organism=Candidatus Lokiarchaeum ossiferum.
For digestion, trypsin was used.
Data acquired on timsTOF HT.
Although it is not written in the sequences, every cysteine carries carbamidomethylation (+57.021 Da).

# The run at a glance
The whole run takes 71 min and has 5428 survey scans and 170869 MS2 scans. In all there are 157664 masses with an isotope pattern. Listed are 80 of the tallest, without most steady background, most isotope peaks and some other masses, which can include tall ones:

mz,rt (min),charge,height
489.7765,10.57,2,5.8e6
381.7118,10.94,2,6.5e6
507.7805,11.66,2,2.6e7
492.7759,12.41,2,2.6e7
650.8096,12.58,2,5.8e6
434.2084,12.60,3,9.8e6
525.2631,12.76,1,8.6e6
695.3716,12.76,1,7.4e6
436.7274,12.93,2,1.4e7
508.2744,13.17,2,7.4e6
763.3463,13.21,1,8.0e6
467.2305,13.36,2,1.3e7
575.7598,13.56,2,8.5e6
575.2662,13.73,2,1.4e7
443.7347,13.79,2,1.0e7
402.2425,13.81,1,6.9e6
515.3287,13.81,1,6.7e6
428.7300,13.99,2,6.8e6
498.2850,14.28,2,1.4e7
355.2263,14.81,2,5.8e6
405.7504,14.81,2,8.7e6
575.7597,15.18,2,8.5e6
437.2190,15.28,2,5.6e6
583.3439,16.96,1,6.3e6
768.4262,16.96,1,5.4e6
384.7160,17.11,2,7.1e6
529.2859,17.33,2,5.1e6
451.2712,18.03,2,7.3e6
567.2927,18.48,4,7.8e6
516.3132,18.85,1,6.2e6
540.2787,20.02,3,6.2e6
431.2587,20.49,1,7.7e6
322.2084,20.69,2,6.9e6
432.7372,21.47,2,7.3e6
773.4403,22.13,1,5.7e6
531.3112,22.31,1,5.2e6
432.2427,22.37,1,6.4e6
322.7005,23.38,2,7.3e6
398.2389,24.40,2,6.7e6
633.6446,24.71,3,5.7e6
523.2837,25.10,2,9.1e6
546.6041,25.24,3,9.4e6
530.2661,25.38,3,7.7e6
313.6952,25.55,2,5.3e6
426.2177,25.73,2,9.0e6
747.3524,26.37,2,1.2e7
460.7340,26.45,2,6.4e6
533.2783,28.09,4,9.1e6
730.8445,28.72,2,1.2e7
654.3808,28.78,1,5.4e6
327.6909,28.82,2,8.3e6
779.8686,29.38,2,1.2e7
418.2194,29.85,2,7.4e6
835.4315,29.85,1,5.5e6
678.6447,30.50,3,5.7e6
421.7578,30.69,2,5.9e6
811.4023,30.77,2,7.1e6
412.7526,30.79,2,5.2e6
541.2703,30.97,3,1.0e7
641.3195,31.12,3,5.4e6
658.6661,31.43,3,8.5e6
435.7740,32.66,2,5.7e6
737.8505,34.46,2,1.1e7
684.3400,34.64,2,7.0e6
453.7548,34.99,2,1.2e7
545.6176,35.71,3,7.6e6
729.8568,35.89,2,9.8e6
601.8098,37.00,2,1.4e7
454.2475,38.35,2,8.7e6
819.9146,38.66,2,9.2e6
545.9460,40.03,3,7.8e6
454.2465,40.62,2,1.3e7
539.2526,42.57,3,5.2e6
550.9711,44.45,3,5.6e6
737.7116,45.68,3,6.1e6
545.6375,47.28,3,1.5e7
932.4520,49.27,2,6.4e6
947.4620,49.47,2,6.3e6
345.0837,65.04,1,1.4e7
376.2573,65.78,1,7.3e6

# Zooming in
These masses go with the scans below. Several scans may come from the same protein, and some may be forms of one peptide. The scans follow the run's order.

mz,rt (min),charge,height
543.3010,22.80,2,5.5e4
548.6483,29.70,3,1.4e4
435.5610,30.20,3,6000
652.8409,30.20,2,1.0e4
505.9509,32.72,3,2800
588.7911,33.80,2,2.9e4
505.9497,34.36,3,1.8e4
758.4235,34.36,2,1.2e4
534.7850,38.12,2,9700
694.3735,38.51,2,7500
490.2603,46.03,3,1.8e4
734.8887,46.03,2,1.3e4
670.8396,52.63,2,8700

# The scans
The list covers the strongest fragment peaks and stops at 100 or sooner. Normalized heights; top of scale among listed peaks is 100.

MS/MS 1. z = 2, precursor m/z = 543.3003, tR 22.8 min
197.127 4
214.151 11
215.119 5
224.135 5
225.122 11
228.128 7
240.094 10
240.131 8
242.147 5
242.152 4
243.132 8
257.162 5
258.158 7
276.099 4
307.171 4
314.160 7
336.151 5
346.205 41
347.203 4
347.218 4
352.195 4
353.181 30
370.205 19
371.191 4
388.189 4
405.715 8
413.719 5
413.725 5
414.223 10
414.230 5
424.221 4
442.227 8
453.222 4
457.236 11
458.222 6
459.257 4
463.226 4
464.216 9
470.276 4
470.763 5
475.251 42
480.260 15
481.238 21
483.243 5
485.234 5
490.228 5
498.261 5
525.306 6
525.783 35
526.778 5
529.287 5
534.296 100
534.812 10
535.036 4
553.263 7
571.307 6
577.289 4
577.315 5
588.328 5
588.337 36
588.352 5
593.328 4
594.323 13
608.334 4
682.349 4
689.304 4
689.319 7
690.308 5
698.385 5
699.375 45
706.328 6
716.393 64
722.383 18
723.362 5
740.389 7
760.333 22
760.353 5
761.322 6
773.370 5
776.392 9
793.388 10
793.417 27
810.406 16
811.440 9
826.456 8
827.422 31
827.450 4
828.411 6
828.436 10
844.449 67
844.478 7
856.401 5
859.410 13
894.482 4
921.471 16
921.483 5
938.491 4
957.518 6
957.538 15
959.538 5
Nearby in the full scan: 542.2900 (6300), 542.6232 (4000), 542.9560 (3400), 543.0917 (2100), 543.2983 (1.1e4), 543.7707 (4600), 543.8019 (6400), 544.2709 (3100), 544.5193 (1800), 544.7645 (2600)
Peak annotations: y3 +AQK 346.21, y4 +E 475.25, y5 +L 588.34, y6 +Q 716.39, y7 +Q 844.45, y8 +L 957.54, b2 +QL 242.15, b3 +Q 370.21, b4 +Q 498.26, b6 +LE 740.39, b7 +A 811.44, y2-H2O 257.16, y4-H2O 457.24, y4-NH3 458.22, y5-NH3 571.31, y6-H2O 698.39, y6-NH3 699.38, y7-H2O 826.46, y7-NH3 827.42, y7-H2O++ 413.73, y7-NH3++ 414.22, y8-NH3++ 470.76, b2-H2O 224.14, b2-NH3 225.12, b3-H2O 352.20, b3-NH3 353.18, b4-H2O 480.26, b4-NH3 481.24, b5-NH3 594.32, b6-H2O 722.38, b6-NH3 723.36, b7-H2O 793.42, b8-H2O 921.48, a2 214.15, p-H2O++ 534.30, int(LQ) 242.15, int(LE) 243.13, int(QLE) 371.19, int(QLEA) 442.23
Rank 1: QLQQLEAQK
Match confidence: secure, 99%
Source protein: Prefoldin subunit beta (NEF87_003398, A0ABY6HUB8)

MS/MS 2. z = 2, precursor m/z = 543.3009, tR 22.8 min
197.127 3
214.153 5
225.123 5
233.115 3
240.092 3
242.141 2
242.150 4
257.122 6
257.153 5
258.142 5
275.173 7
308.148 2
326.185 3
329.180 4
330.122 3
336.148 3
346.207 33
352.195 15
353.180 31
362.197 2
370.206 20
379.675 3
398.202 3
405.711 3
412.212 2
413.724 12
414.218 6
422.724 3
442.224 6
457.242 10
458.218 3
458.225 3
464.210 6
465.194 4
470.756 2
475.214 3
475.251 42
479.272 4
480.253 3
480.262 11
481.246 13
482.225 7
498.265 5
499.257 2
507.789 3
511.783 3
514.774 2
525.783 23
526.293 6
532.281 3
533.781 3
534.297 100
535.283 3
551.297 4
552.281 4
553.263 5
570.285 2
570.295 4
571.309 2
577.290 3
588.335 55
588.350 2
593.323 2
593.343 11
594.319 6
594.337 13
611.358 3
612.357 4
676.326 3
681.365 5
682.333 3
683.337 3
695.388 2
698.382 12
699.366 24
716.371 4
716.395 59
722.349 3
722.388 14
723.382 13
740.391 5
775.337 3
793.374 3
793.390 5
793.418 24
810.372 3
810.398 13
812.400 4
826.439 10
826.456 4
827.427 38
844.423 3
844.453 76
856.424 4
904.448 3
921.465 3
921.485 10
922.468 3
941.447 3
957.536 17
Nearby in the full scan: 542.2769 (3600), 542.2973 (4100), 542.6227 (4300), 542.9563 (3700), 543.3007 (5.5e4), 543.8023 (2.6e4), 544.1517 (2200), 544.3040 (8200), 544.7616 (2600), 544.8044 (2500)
Same precursor as scan 1 and at about the same time. Recurring here: scan 1's b4, b6, y3, y4, y5, y6, y7 and y8.
Peak annotations: y2 +QK 275.17, y3 +A 346.21, y4 +E 475.25, y5 +L 588.34, y6 +Q 716.40, y7 +Q 844.45, y7++ 422.72, y8 +L 957.54, y8++ 479.27, b2 +QL 242.15, b3 +Q 370.21, b4 +Q 498.27, b5 +L 611.36, b6 +E 740.39, y2-NH3 258.14, y3-NH3 329.18, y4-H2O 457.24, y4-NH3 458.23, y5-NH3 571.31, y6-H2O 698.38, y6-NH3 699.37, y7-H2O 826.44, y7-NH3 827.43, y7-H2O++ 413.72, y7-NH3++ 414.22, y8-NH3++ 470.76, b2-NH3 225.12, b3-H2O 352.20, b3-NH3 353.18, b4-H2O 480.25, b4-NH3 481.25, b5-H2O 593.34, b5-NH3 594.32, b6-H2O 722.39, b7-H2O 793.42, b8-H2O 921.49, b8-NH3 922.47, a2 214.15, p-H2O++ 534.30, int(QQ) 257.12
Rank 1: QLQQLEAQK
Match confidence: secure, 99%
Source protein: Prefoldin subunit beta (NEF87_003398, A0ABY6HUB8)

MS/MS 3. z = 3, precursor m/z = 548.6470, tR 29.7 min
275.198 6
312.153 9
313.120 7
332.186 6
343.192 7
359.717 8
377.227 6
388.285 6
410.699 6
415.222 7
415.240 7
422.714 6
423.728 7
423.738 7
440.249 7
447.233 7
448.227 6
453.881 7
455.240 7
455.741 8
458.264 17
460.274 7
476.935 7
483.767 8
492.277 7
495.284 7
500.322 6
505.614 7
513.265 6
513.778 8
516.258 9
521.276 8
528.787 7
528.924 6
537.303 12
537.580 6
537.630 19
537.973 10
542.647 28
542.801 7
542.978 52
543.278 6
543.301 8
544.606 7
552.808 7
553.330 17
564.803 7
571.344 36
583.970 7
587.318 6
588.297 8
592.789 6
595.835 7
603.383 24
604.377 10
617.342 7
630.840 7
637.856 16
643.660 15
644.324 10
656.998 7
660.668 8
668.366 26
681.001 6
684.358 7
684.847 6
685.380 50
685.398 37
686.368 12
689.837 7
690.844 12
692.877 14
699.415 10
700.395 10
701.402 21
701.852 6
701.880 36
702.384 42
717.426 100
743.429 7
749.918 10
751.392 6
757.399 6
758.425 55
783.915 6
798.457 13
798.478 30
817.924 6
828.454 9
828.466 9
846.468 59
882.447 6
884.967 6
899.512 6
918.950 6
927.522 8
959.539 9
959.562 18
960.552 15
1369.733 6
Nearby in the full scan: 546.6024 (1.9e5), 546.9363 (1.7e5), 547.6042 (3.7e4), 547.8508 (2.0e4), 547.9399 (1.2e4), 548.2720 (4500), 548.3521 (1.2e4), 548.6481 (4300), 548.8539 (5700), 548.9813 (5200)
Peak annotations: y3 +LKK 388.29, y5 +SQ 603.38, y6 +N 717.43, y7 +E 846.47, y7++ 423.74, y8 +L 959.56, y9++ +N 537.30, y12++ +ESL 701.88, y13++ +I 758.43, b4 458.26, b5 +L 571.34, b6 +N 685.38, b6++ 343.19, b7 +L 798.48, b8 +E 927.52, b9++ +N 521.28, b10++ +S 564.80, b12 +QL 1369.73, y6-H2O 699.42, y6-NH3 700.40, y7-H2O 828.45, y7-NH3++ 415.22, y9-NH3++ 528.79, y12-H2O++ 692.88, y13-NH3++ 749.92, b4-H2O 440.25, b5-H2O 553.33, b6-NH3 668.37, b8-NH3++ 455.74, p-H2O+++ 542.65, p-NH3+++ 542.98, y12++ isotope 702.38
Rank 1: KIESLNLENSQLKK
Match confidence: secure, 99%
Source protein: Prefoldin subunit beta (NEF87_003398, A0ABY6HUB8)

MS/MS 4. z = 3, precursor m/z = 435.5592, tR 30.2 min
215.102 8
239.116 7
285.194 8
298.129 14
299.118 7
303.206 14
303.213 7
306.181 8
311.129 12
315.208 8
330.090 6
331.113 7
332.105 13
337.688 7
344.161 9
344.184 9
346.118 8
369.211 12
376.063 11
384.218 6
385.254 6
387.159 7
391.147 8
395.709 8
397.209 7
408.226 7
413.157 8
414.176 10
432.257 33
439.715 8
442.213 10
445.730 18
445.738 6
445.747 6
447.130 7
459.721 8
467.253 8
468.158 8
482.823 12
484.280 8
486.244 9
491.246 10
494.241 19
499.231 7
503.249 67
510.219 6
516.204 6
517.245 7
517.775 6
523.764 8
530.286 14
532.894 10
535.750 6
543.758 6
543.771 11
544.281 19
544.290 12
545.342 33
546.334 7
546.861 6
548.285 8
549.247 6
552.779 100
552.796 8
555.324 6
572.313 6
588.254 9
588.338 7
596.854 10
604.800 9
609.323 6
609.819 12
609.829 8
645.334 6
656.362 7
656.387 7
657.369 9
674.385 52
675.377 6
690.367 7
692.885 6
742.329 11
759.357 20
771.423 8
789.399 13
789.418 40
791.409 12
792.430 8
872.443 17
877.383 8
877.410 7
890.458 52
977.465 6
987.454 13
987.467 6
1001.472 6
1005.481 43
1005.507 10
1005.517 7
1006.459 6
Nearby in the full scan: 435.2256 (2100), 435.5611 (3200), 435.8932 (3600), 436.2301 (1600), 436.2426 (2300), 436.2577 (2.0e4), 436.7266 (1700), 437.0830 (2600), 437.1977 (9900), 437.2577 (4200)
Peak annotations: y2 +RK 303.21, y3 +E 432.26, y4 +L 545.34, y5 +E 674.39, y6 +D 789.42, y7 +T 890.46, y7++ 445.73, y8 +D 1005.48, y8++ 503.25, y9++ +V 552.78, y10++ +I 609.32, y5-H2O 656.36, y5-NH3 657.37, y7-H2O 872.44, y8-H2O 987.47, y8-H2O++ 494.24, y9-H2O++ 543.77, b4-H2O 397.21, b7-H2O 742.33, int(VD) 215.10, y10++ isotope 609.83
Rank 1: SIVDTDELERK
Match confidence: secure, 99%
Source protein: Prefoldin subunit beta (NEF87_003398, A0ABY6HUB8)

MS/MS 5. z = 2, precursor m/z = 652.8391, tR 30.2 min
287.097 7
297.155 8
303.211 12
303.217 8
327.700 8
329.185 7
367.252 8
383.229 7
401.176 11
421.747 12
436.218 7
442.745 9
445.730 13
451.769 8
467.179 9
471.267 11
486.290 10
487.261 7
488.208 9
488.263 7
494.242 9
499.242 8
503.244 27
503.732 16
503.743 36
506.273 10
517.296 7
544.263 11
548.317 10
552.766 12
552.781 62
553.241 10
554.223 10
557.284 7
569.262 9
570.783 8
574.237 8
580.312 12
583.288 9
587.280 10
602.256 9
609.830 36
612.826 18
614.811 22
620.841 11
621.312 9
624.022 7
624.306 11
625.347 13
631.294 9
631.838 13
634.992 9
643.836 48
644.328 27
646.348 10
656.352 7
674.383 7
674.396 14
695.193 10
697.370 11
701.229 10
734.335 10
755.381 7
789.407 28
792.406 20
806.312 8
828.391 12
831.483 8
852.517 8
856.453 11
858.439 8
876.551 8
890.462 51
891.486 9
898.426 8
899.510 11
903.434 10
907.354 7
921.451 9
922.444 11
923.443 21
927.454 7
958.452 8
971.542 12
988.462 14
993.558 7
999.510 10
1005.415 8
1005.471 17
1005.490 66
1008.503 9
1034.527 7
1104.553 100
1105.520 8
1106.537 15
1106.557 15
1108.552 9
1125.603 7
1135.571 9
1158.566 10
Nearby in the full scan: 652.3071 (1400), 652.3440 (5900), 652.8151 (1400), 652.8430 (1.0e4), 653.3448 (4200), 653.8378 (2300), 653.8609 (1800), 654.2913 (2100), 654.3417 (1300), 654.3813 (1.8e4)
The same neutral mass as scan 4, in a different charge state and at about the same time. Shared peaks include scan 4's y2, y5, y6, y7, y7++, y8, y8++ and y9++.
Peak annotations: y2 +RK 303.21, y5 +ELE 674.38, y6 +D 789.41, y7 +T 890.46, y7++ 445.73, y8 +D 1005.49, y8++ 503.24, y9 +V 1104.55, y9++ 552.78, b6 631.29, b10 1158.57, y5-NH3++ 329.19, y8-NH3 988.46, y8-H2O++ 494.24, y9-NH3++ 544.26, b10-H2O++ 570.78, p-H2O++ 643.84, p-NH3++ 644.33
Rank 1: SIVDTDELERK
Match confidence: secure, 99%
Source protein: Prefoldin subunit beta (NEF87_003398, A0ABY6HUB8)

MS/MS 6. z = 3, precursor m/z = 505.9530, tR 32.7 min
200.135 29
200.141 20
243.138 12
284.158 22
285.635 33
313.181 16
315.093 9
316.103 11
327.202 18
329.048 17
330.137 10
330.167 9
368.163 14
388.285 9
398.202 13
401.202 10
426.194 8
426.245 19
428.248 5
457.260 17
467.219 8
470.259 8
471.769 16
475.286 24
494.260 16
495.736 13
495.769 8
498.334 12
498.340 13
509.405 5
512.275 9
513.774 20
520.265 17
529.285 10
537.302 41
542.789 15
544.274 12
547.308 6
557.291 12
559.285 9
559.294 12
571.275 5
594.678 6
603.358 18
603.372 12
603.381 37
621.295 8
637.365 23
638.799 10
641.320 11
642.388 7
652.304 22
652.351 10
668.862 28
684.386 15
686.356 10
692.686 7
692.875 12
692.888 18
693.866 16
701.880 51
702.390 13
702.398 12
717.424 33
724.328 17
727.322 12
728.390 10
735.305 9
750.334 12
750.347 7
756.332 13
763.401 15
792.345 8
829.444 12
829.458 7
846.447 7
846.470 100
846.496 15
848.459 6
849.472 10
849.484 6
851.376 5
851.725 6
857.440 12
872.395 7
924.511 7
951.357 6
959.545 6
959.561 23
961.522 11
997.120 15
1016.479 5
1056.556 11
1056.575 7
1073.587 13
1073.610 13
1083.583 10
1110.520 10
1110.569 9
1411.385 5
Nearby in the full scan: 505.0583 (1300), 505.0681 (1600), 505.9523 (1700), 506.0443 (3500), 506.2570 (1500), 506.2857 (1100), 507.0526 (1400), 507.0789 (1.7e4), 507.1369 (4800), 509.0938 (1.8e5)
Against scan 3, this peptide measures about 128.08 Da lighter. The peaks in common include that scan's y3, y5, y6, y7, y8, y9++ and y12++. Shifted by that mass: scan 3's b6 to 557.29 (b5 here).
Peak annotations: y3 +LKK 388.29, y5 +SQ 603.38, y6 +N 717.42, y7 +E 846.47, y8 +L 959.55, y9 +N 1073.59, y9++ 537.30, y11++ +SL 637.37, y12++ +E 701.88, b2 +IE 243.14, b3 +S 330.17, b5 +LN 557.29, y4-H2O 498.34, y7-NH3 829.44, y8-NH3++ 471.77, y9-NH3 1056.58, y12-H2O++ 692.88, int(SLNL) 428.25, int(LNLE) 470.26
Rank 1: IESLNLENSQLKK
Match confidence: secure, 99%
Source protein: Prefoldin subunit beta (NEF87_003398, A0ABY6HUB8)

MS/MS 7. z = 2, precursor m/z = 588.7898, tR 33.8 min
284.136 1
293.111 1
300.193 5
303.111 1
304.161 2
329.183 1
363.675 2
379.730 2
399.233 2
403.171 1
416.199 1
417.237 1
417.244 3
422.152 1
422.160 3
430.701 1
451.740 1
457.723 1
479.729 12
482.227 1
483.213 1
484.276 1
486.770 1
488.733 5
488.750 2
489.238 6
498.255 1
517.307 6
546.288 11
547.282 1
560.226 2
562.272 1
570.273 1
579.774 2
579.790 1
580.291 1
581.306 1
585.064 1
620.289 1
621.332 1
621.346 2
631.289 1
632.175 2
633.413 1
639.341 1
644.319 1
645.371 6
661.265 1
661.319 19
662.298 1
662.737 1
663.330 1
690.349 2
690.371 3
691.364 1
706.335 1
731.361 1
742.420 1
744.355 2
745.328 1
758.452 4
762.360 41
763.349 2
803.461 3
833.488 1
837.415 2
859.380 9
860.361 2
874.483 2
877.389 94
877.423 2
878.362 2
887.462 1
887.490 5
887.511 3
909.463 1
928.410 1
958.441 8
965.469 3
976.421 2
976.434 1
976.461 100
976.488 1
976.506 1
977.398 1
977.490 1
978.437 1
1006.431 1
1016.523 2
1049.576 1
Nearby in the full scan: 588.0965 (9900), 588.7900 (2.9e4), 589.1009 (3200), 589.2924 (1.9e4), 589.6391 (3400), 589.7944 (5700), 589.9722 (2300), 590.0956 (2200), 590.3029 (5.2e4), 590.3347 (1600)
Relative to scan 4, this peptide measures about 128.09 Da lighter. Shifted by that mass: scan 4's y3 to 304.16 (y2 here), y4 to 417.24 (y3 here), y5 to 546.29 (y4 here), y6 to 661.32 (y5 here), y7 to 762.36 (y6 here).
Peak annotations: y2 +ER 304.16, y3 +L 417.24, y4 +E 546.29, y5 +D 661.32, y6 +T 762.36, y7 +D 877.39, y8 +V 976.46, y8++ 488.73, b3 +SIV 300.19, b6 +DTD 631.29, y3-H2O 399.23, y6-H2O 744.36, y6-NH3 745.33, y7-H2O 859.38, y7-NH3 860.36, y8-H2O 958.44, y8-H2O++ 479.73, b5-H2O 498.26, p-H2O++ 579.79, y8++ isotope 489.24, p-H2O++ isotope 580.29
Rank 1: SIVDTDELER
Match confidence: secure, 99%
Source protein: Prefoldin subunit beta (NEF87_003398, A0ABY6HUB8)

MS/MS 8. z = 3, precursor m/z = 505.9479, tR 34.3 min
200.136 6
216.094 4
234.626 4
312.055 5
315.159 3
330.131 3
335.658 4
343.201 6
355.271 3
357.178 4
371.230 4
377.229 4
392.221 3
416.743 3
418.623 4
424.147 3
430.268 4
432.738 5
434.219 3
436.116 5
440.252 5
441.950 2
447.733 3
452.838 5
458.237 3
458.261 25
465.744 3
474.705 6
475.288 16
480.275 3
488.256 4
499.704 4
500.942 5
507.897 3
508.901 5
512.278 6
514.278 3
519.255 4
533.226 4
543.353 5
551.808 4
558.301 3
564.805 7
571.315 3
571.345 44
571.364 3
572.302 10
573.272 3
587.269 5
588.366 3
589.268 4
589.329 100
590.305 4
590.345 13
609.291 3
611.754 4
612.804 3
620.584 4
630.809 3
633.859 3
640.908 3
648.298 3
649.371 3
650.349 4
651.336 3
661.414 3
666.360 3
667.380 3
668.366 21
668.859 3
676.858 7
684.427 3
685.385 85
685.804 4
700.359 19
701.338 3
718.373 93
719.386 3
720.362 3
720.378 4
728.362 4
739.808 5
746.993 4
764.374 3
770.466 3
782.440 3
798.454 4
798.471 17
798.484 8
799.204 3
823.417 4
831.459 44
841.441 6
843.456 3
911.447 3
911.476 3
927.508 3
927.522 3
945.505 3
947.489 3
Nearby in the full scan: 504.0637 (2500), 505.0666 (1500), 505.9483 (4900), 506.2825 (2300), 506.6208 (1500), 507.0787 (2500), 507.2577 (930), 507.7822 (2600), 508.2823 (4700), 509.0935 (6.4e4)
Against scan 3, the neutral mass is about 128.10 Da lighter. Shared peaks include scan 3's b4, b5, b6, b6++, b7, b8 and b10++. Moved by the same mass: scan 3's y5 to 475.29 (y4 here), y6 to 589.33 (y5 here), y7 to 718.37 (y6 here), y8 to 831.46 (y7 here).
Peak annotations: y4 475.29, y5 +N 589.33, y6 +E 718.37, y7 +L 831.46, y8 +N 945.51, b3 +KIE 371.23, b4 +S 458.26, b5 +L 571.35, b6 +N 685.39, b6++ 343.20, b7 +L 798.47, b8 +E 927.51, b10++ +NS 564.81, y5-H2O 571.32, y5-NH3 572.30, y6-H2O 700.36, y6-NH3 701.34, b4-H2O 440.25, b6-H2O 667.38, b6-NH3 668.37, b9-H2O++ 512.28, b12-NH3++ 676.86, a4 430.27, a5 543.35, int(NLE) 357.18
Rank 1: KIESLNLENSQLK
Match confidence: secure, 99%
Source protein: Prefoldin subunit beta (NEF87_003398, A0ABY6HUB8)

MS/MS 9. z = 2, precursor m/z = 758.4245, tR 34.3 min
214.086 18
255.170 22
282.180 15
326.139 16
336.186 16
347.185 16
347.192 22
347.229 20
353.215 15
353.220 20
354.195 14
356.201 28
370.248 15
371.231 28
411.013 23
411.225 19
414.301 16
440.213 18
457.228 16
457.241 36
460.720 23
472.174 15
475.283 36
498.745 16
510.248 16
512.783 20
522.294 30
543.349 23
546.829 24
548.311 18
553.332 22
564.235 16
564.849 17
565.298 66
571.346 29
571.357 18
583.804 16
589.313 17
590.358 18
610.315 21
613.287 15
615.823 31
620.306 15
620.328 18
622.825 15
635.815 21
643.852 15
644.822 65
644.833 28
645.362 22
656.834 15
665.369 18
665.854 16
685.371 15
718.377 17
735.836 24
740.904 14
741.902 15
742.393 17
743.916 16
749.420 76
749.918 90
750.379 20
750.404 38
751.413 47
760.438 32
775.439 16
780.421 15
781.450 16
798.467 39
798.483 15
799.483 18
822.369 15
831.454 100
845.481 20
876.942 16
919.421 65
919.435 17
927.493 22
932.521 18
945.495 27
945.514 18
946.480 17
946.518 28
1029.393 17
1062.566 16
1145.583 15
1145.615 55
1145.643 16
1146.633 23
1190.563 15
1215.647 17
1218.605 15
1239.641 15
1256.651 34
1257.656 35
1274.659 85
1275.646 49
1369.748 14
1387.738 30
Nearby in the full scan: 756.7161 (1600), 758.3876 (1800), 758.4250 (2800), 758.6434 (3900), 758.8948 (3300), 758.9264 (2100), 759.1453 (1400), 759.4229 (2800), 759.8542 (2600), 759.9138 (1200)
Same neutral mass as scan 8, in a different charge state and at about the same time. Recurring here: that scan's b3, b5, b7, y4, y6, y7 and y8.
Peak annotations: y4 475.28, y6 +EN 718.38, y7 +L 831.45, y8 +N 945.50, y10 +SL 1145.62, y11 +E 1274.66, y12 +I 1387.74, b3 +KIE 371.23, b5 +SL 571.35, b7 +NL 798.47, b11 1256.65, b12 +L 1369.75, b12++ 685.37, y3-H2O 370.25, y8-H2O 927.49, y11-NH3 1257.66, b3-H2O 353.22, b3-NH3 354.20, b5-H2O 553.33, b7-NH3 781.45, b11-NH3 1239.64, b11-NH3++ 620.31, a5 543.35, p-H2O++ 749.42, p-NH3++ 749.92
Rank 1: KIESLNLENSQLK
Match confidence: secure, 99%
Source protein: Prefoldin subunit beta (NEF87_003398, A0ABY6HUB8)

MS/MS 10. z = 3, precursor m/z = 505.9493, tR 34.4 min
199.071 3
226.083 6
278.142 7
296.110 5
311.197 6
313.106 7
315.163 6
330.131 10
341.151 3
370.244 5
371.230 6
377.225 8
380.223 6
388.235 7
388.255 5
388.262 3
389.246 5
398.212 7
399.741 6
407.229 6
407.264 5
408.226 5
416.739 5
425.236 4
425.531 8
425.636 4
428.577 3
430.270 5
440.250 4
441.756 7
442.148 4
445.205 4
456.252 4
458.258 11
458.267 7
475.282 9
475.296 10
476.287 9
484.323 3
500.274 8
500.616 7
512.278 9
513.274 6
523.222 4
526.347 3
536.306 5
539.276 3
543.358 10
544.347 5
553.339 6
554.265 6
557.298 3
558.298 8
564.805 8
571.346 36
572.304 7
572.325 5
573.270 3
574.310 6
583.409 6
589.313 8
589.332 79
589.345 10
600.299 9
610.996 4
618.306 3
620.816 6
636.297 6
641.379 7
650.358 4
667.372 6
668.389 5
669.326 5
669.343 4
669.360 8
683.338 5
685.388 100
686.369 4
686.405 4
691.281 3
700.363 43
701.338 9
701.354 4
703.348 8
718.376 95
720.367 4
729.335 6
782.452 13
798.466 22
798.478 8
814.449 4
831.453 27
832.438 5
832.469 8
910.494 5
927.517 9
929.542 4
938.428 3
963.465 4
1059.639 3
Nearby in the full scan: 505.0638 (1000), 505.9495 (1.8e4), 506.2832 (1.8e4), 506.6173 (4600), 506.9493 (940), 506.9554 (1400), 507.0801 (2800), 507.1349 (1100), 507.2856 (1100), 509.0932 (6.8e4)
Same precursor as scan 8 and at about the same time. Shared peaks include scan 8's b6, b7, b8, b10++, y4, y5, y6 and y7.
Peak annotations: y3 +QLK 388.26, y4 +S 475.28, y5 +N 589.33, y6 +E 718.38, y7 +L 831.45, b3 +KIE 371.23, b4 +S 458.26, b5 +L 571.35, b6 +N 685.39, b7 +L 798.47, b7++ 399.74, b8 +E 927.52, b10++ +NS 564.81, y3-H2O 370.24, y5-NH3 572.30, y6-H2O 700.36, y6-NH3 701.35, y7-H2O++ 407.23, b4-H2O 440.25, b5-H2O 553.34, b6-H2O 667.37, b8-NH3 910.49, b9-H2O++ 512.28, p-NH3+++ 500.27
Rank 1: KIESLNLENSQLK
Match confidence: secure, 99%
Source protein: Prefoldin subunit beta (NEF87_003398, A0ABY6HUB8)

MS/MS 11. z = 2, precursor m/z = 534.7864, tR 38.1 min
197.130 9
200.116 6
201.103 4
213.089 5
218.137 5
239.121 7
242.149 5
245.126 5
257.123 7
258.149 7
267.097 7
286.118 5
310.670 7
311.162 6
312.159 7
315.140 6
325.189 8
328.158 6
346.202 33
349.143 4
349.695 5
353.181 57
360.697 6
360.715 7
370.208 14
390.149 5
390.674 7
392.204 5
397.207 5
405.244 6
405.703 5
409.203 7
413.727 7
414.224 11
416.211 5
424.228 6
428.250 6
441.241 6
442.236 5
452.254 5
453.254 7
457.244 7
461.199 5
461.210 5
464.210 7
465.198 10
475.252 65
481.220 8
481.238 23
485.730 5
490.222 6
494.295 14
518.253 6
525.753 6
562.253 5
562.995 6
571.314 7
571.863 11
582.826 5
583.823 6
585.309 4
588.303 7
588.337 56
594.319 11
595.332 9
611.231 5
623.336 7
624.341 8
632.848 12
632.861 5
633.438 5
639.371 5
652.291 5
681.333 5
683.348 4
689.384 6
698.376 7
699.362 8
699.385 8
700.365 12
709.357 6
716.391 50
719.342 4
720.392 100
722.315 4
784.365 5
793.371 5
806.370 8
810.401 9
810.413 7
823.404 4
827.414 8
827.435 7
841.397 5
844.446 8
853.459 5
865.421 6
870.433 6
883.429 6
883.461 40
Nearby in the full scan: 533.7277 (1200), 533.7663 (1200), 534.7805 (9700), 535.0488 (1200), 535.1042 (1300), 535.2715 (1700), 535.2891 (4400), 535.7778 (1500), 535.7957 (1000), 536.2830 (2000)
Against scan 1, this peptide measures about 17.03 Da lighter. The peaks in common include scan 1's y3, y4, y5, y6 and y7. Moved by the same mass: scan 1's b3 to 353.18, b4 to 481.24.
Peak annotations: y3 +AQK 346.20, y4 +E 475.25, y5 +L 588.34, y6 +Q 716.39, y7 +Q 844.45, b3 +(-17.03)-QLQ 353.18, b4 +Q 481.24, b5 +L 594.32, y2-NH3 258.15, y4-H2O 457.24, y5-NH3 571.31, y6-H2O 698.38, y6-NH3 699.36, y6-H2O++ 349.70, y7-NH3 827.44, y7-H2O++ 413.73, b4-NH3 464.21, a2 197.13, a3 325.19, int(LQQ) 370.21
Rank 1: (-17.03)-QLQQLEAQK
Match confidence: secure, 99%
Source protein: Prefoldin subunit beta (NEF87_003398, A0ABY6HUB8)

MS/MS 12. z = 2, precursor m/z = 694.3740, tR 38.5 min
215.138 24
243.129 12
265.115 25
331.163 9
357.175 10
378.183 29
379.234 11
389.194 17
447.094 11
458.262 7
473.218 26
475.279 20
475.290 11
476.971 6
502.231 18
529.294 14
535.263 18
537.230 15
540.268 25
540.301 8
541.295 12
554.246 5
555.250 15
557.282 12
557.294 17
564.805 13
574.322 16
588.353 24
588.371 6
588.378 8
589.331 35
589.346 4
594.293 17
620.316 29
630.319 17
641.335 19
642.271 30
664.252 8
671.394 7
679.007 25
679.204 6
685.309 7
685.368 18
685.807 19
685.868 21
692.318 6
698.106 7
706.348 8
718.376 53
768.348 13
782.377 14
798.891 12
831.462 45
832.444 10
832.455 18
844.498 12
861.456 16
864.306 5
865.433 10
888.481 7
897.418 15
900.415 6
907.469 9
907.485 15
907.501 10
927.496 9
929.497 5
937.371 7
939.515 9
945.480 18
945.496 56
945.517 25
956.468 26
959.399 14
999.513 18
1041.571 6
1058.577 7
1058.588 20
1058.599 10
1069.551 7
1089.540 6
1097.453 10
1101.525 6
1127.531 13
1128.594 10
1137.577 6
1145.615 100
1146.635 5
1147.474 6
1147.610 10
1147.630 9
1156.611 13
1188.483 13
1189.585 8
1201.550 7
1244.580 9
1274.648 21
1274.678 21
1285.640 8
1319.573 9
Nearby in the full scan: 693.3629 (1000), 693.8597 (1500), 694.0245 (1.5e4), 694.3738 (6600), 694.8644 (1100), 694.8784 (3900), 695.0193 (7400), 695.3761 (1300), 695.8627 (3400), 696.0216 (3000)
Against scan 8, this peptide measures about 128.09 Da lighter. Shared peaks include that scan's y4, y5, y6, y7 and y8. Shifted by that mass: that scan's b6 to 557.29 (b5 here).
Peak annotations: y4 475.29, y5 +N 589.33, y6 +E 718.38, y7 +L 831.46, y8 +N 945.50, y9 +L 1058.59, y10 +S 1145.62, y11 +E 1274.65, b5 557.29, y4-NH3 458.26, y8-H2O 927.50, y9-NH3 1041.57, y10-NH3 1128.59, y10-NH3++ 564.81, b5-NH3 540.27, a2 215.14, p-H2O++ 685.37, p-NH3++ 685.87, int(NLE) 357.18
Rank 1: IESLNLENSQLK
Match confidence: secure, 99%
Source protein: Prefoldin subunit beta (NEF87_003398, A0ABY6HUB8)

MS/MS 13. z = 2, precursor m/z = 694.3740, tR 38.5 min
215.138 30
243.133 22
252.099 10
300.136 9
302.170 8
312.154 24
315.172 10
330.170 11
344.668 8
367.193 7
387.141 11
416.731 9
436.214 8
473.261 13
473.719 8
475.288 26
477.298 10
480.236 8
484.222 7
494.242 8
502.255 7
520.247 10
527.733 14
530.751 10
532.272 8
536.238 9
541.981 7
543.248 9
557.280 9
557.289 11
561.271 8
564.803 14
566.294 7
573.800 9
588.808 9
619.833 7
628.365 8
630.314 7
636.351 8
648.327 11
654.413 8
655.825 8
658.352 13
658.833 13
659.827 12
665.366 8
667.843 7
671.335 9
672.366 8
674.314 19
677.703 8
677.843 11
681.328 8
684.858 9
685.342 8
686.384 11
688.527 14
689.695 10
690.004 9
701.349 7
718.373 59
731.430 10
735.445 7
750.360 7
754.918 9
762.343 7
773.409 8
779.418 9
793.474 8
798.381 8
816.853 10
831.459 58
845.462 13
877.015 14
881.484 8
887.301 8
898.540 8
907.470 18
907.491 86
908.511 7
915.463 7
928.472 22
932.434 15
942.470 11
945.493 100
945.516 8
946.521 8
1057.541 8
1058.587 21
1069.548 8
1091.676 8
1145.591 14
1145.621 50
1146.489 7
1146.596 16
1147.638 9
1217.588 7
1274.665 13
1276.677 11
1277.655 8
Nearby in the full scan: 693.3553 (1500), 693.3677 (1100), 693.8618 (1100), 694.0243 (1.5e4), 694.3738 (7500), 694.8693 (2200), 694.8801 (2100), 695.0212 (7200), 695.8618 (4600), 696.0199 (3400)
The same precursor as scan 12 and at about the same time. Recurring here: that scan's b5, y4, y6, y7, y8, y9, y10 and y11.
Peak annotations: y4 475.29, y6 +EN 718.37, y7 +L 831.46, y8 +N 945.49, y8++ 473.26, y9 +L 1058.59, y10 +S 1145.62, y11 +E 1274.67, b2 +IE 243.13, b3 +S 330.17, b5 +LN 557.29, y6-NH3 701.35, y8-NH3 928.47, y10-NH3++ 564.80, b3-H2O 312.15, a2 215.14, a3 302.17
Rank 1: IESLNLENSQLK
Match confidence: secure, 99%
Source protein: Prefoldin subunit beta (NEF87_003398, A0ABY6HUB8)

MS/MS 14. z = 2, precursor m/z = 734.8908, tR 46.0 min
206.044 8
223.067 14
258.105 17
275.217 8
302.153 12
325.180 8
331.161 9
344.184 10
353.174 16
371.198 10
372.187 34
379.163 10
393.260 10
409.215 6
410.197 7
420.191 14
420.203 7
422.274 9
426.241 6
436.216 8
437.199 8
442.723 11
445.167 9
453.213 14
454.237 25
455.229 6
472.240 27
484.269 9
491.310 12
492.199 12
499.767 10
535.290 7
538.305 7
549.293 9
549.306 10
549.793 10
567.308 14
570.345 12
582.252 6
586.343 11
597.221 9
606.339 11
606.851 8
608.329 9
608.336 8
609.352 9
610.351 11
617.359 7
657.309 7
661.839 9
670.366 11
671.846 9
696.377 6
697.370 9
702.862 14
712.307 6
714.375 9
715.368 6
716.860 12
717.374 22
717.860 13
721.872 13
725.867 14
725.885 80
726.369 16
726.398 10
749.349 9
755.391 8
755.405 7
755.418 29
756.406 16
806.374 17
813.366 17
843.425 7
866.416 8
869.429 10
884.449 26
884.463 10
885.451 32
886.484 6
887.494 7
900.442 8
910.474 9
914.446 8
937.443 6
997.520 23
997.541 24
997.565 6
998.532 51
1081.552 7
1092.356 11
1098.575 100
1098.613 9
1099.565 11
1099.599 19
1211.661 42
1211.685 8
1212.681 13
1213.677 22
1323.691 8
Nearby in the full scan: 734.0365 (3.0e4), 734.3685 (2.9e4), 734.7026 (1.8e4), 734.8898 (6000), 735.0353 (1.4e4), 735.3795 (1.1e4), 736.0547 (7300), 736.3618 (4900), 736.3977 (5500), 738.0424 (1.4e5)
Peak annotations: y3 +FKK 422.27, y5 +AD 608.34, y6 +F 755.41, y7 +E 884.45, y7++ 442.72, y8 +L 997.54, y9 +T 1098.58, y9++ 549.79, y10 +I 1211.66, y10++ 606.34, y11++ +Q 670.37, b2 +EQ 258.11, b3 +I 371.20, b4 +T 472.24, b6 +LE 714.38, b11++ 661.84, y9-NH3 1081.55, b4-H2O 454.24, b5-H2O 567.31, b7-H2O 843.43, b8-H2O 914.45, p-H2O++ 725.89, p-NH3++ 726.37
Rank 1: EQITLEFADFKK
Match confidence: secure, 99%
Source protein: Prefoldin subunit beta (NEF87_003398, A0ABY6HUB8)

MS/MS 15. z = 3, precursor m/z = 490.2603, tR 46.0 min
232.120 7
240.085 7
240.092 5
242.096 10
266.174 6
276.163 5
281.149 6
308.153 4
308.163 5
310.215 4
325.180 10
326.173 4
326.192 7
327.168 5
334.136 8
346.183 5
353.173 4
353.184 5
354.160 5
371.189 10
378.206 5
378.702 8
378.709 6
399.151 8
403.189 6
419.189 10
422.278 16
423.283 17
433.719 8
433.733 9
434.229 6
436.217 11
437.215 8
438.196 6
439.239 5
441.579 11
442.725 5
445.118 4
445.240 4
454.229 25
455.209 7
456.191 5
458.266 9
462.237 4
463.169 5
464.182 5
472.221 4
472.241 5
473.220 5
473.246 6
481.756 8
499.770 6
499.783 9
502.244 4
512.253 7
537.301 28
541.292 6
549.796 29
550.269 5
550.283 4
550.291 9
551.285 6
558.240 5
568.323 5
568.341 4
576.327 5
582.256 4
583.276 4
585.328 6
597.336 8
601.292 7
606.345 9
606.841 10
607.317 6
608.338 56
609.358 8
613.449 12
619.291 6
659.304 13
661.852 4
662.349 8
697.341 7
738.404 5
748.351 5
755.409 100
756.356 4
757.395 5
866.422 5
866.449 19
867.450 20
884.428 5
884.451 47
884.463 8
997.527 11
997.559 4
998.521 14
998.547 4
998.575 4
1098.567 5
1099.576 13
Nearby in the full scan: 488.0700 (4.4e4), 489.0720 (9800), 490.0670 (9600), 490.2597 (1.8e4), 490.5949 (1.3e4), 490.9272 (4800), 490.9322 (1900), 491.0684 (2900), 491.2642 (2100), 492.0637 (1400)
The same neutral mass as scan 14, in a different charge state and at about the same time. Shared peaks include scan 14's y5, y6, y7, y7++, y8, y9, y9++ and y10++.
Peak annotations: y3 +FKK 422.28, y4 +D 537.30, y5 +A 608.34, y6 +F 755.41, y6++ 378.21, y7 +E 884.45, y7++ 442.73, y8 +L 997.53, y9 +T 1098.57, y9++ 549.80, y10++ +I 606.35, b3 +EQI 371.19, b4 +T 472.24, b5 +L 585.33, y7-H2O 866.45, y7-H2O++ 433.72, y9-NH3++ 541.29, y10-H2O++ 597.34, y11-NH3++ 661.85, b3-H2O 353.18, b3-NH3 354.16, b4-H2O 454.23, b4-NH3 455.21, b6-NH3 697.34, int(FAD) 334.14, int(ADFK) 462.24, y7-H2O isotope 867.45
Rank 1: EQITLEFADFKK
Match confidence: secure, 99%
Source protein: Prefoldin subunit beta (NEF87_003398, A0ABY6HUB8)

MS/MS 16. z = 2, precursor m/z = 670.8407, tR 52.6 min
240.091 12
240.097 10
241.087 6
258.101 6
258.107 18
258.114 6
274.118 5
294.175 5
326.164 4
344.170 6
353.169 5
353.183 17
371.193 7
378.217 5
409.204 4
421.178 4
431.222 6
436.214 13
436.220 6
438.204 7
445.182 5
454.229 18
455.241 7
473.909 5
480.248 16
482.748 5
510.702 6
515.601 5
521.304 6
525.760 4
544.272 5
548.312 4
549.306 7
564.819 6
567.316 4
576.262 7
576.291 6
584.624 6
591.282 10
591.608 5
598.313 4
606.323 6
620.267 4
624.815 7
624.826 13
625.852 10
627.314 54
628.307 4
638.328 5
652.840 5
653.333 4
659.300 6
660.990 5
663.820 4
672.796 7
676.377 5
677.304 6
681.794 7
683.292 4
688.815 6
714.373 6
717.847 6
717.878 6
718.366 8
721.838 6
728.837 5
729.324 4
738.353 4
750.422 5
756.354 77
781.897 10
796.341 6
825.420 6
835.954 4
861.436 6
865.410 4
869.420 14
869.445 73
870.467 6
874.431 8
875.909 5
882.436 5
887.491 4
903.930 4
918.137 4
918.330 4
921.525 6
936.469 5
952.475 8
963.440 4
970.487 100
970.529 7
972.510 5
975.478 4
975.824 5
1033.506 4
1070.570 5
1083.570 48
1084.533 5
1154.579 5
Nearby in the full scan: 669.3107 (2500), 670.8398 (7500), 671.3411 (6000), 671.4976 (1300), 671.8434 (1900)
Relative to scan 15, this peptide measures about 128.09 Da lighter. The peaks in common include that scan's b3. Moved by the same mass: scan 15's y4 to 409.20 (y3 here), y5 to 480.25 (y4 here), y6 to 627.31 (y5 here), y7 to 756.35 (y6 here), y8 to 869.45 (y7 here).
Peak annotations: y3 +DFK 409.20, y4 +A 480.25, y5 +F 627.31, y6 +E 756.35, y7 +L 869.45, y8 +T 970.49, y9 +I 1083.57, y10++ +Q 606.32, b2 +EQ 258.11, b3 +I 371.19, b6 +TLE 714.37, b7 +F 861.44, y6-H2O 738.35, y8-H2O 952.48, b2-H2O 240.10, b3-H2O 353.18, b4-H2O 454.23, b5-H2O 567.32
Rank 1: EQITLEFADFK
Match confidence: secure, 99%
Source protein: Prefoldin subunit beta (NEF87_003398, A0ABY6HUB8)

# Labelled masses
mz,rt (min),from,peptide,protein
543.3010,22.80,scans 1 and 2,QLQQLEAQK,Prefoldin subunit beta (A0ABY6HUB8)
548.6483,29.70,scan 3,KIESLNLENSQLKK,Prefoldin subunit beta (A0ABY6HUB8)
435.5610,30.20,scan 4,SIVDTDELERK,Prefoldin subunit beta (A0ABY6HUB8)
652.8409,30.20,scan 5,SIVDTDELERK,Prefoldin subunit beta (A0ABY6HUB8)
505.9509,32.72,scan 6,IESLNLENSQLKK,Prefoldin subunit beta (A0ABY6HUB8)
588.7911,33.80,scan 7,SIVDTDELER,Prefoldin subunit beta (A0ABY6HUB8)
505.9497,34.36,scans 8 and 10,KIESLNLENSQLK,Prefoldin subunit beta (A0ABY6HUB8)
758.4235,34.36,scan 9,KIESLNLENSQLK,Prefoldin subunit beta (A0ABY6HUB8)
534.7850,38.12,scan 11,(-17.03)-QLQQLEAQK,Prefoldin subunit beta (A0ABY6HUB8)
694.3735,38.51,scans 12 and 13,IESLNLENSQLK,Prefoldin subunit beta (A0ABY6HUB8)
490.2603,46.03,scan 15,EQITLEFADFKK,Prefoldin subunit beta (A0ABY6HUB8)
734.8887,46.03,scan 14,EQITLEFADFKK,Prefoldin subunit beta (A0ABY6HUB8)
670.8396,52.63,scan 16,EQITLEFADFK,Prefoldin subunit beta (A0ABY6HUB8)

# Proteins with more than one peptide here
- Scans 1, 2, 3, 4, 5, 6, 7, 8, 9, 10, 11, 12, 13, 14, 15 and 16: 9 peptides of Prefoldin subunit beta (NEF87_003398, A0ABY6HUB8). These scans cover residues 35-79 of its 160 residues.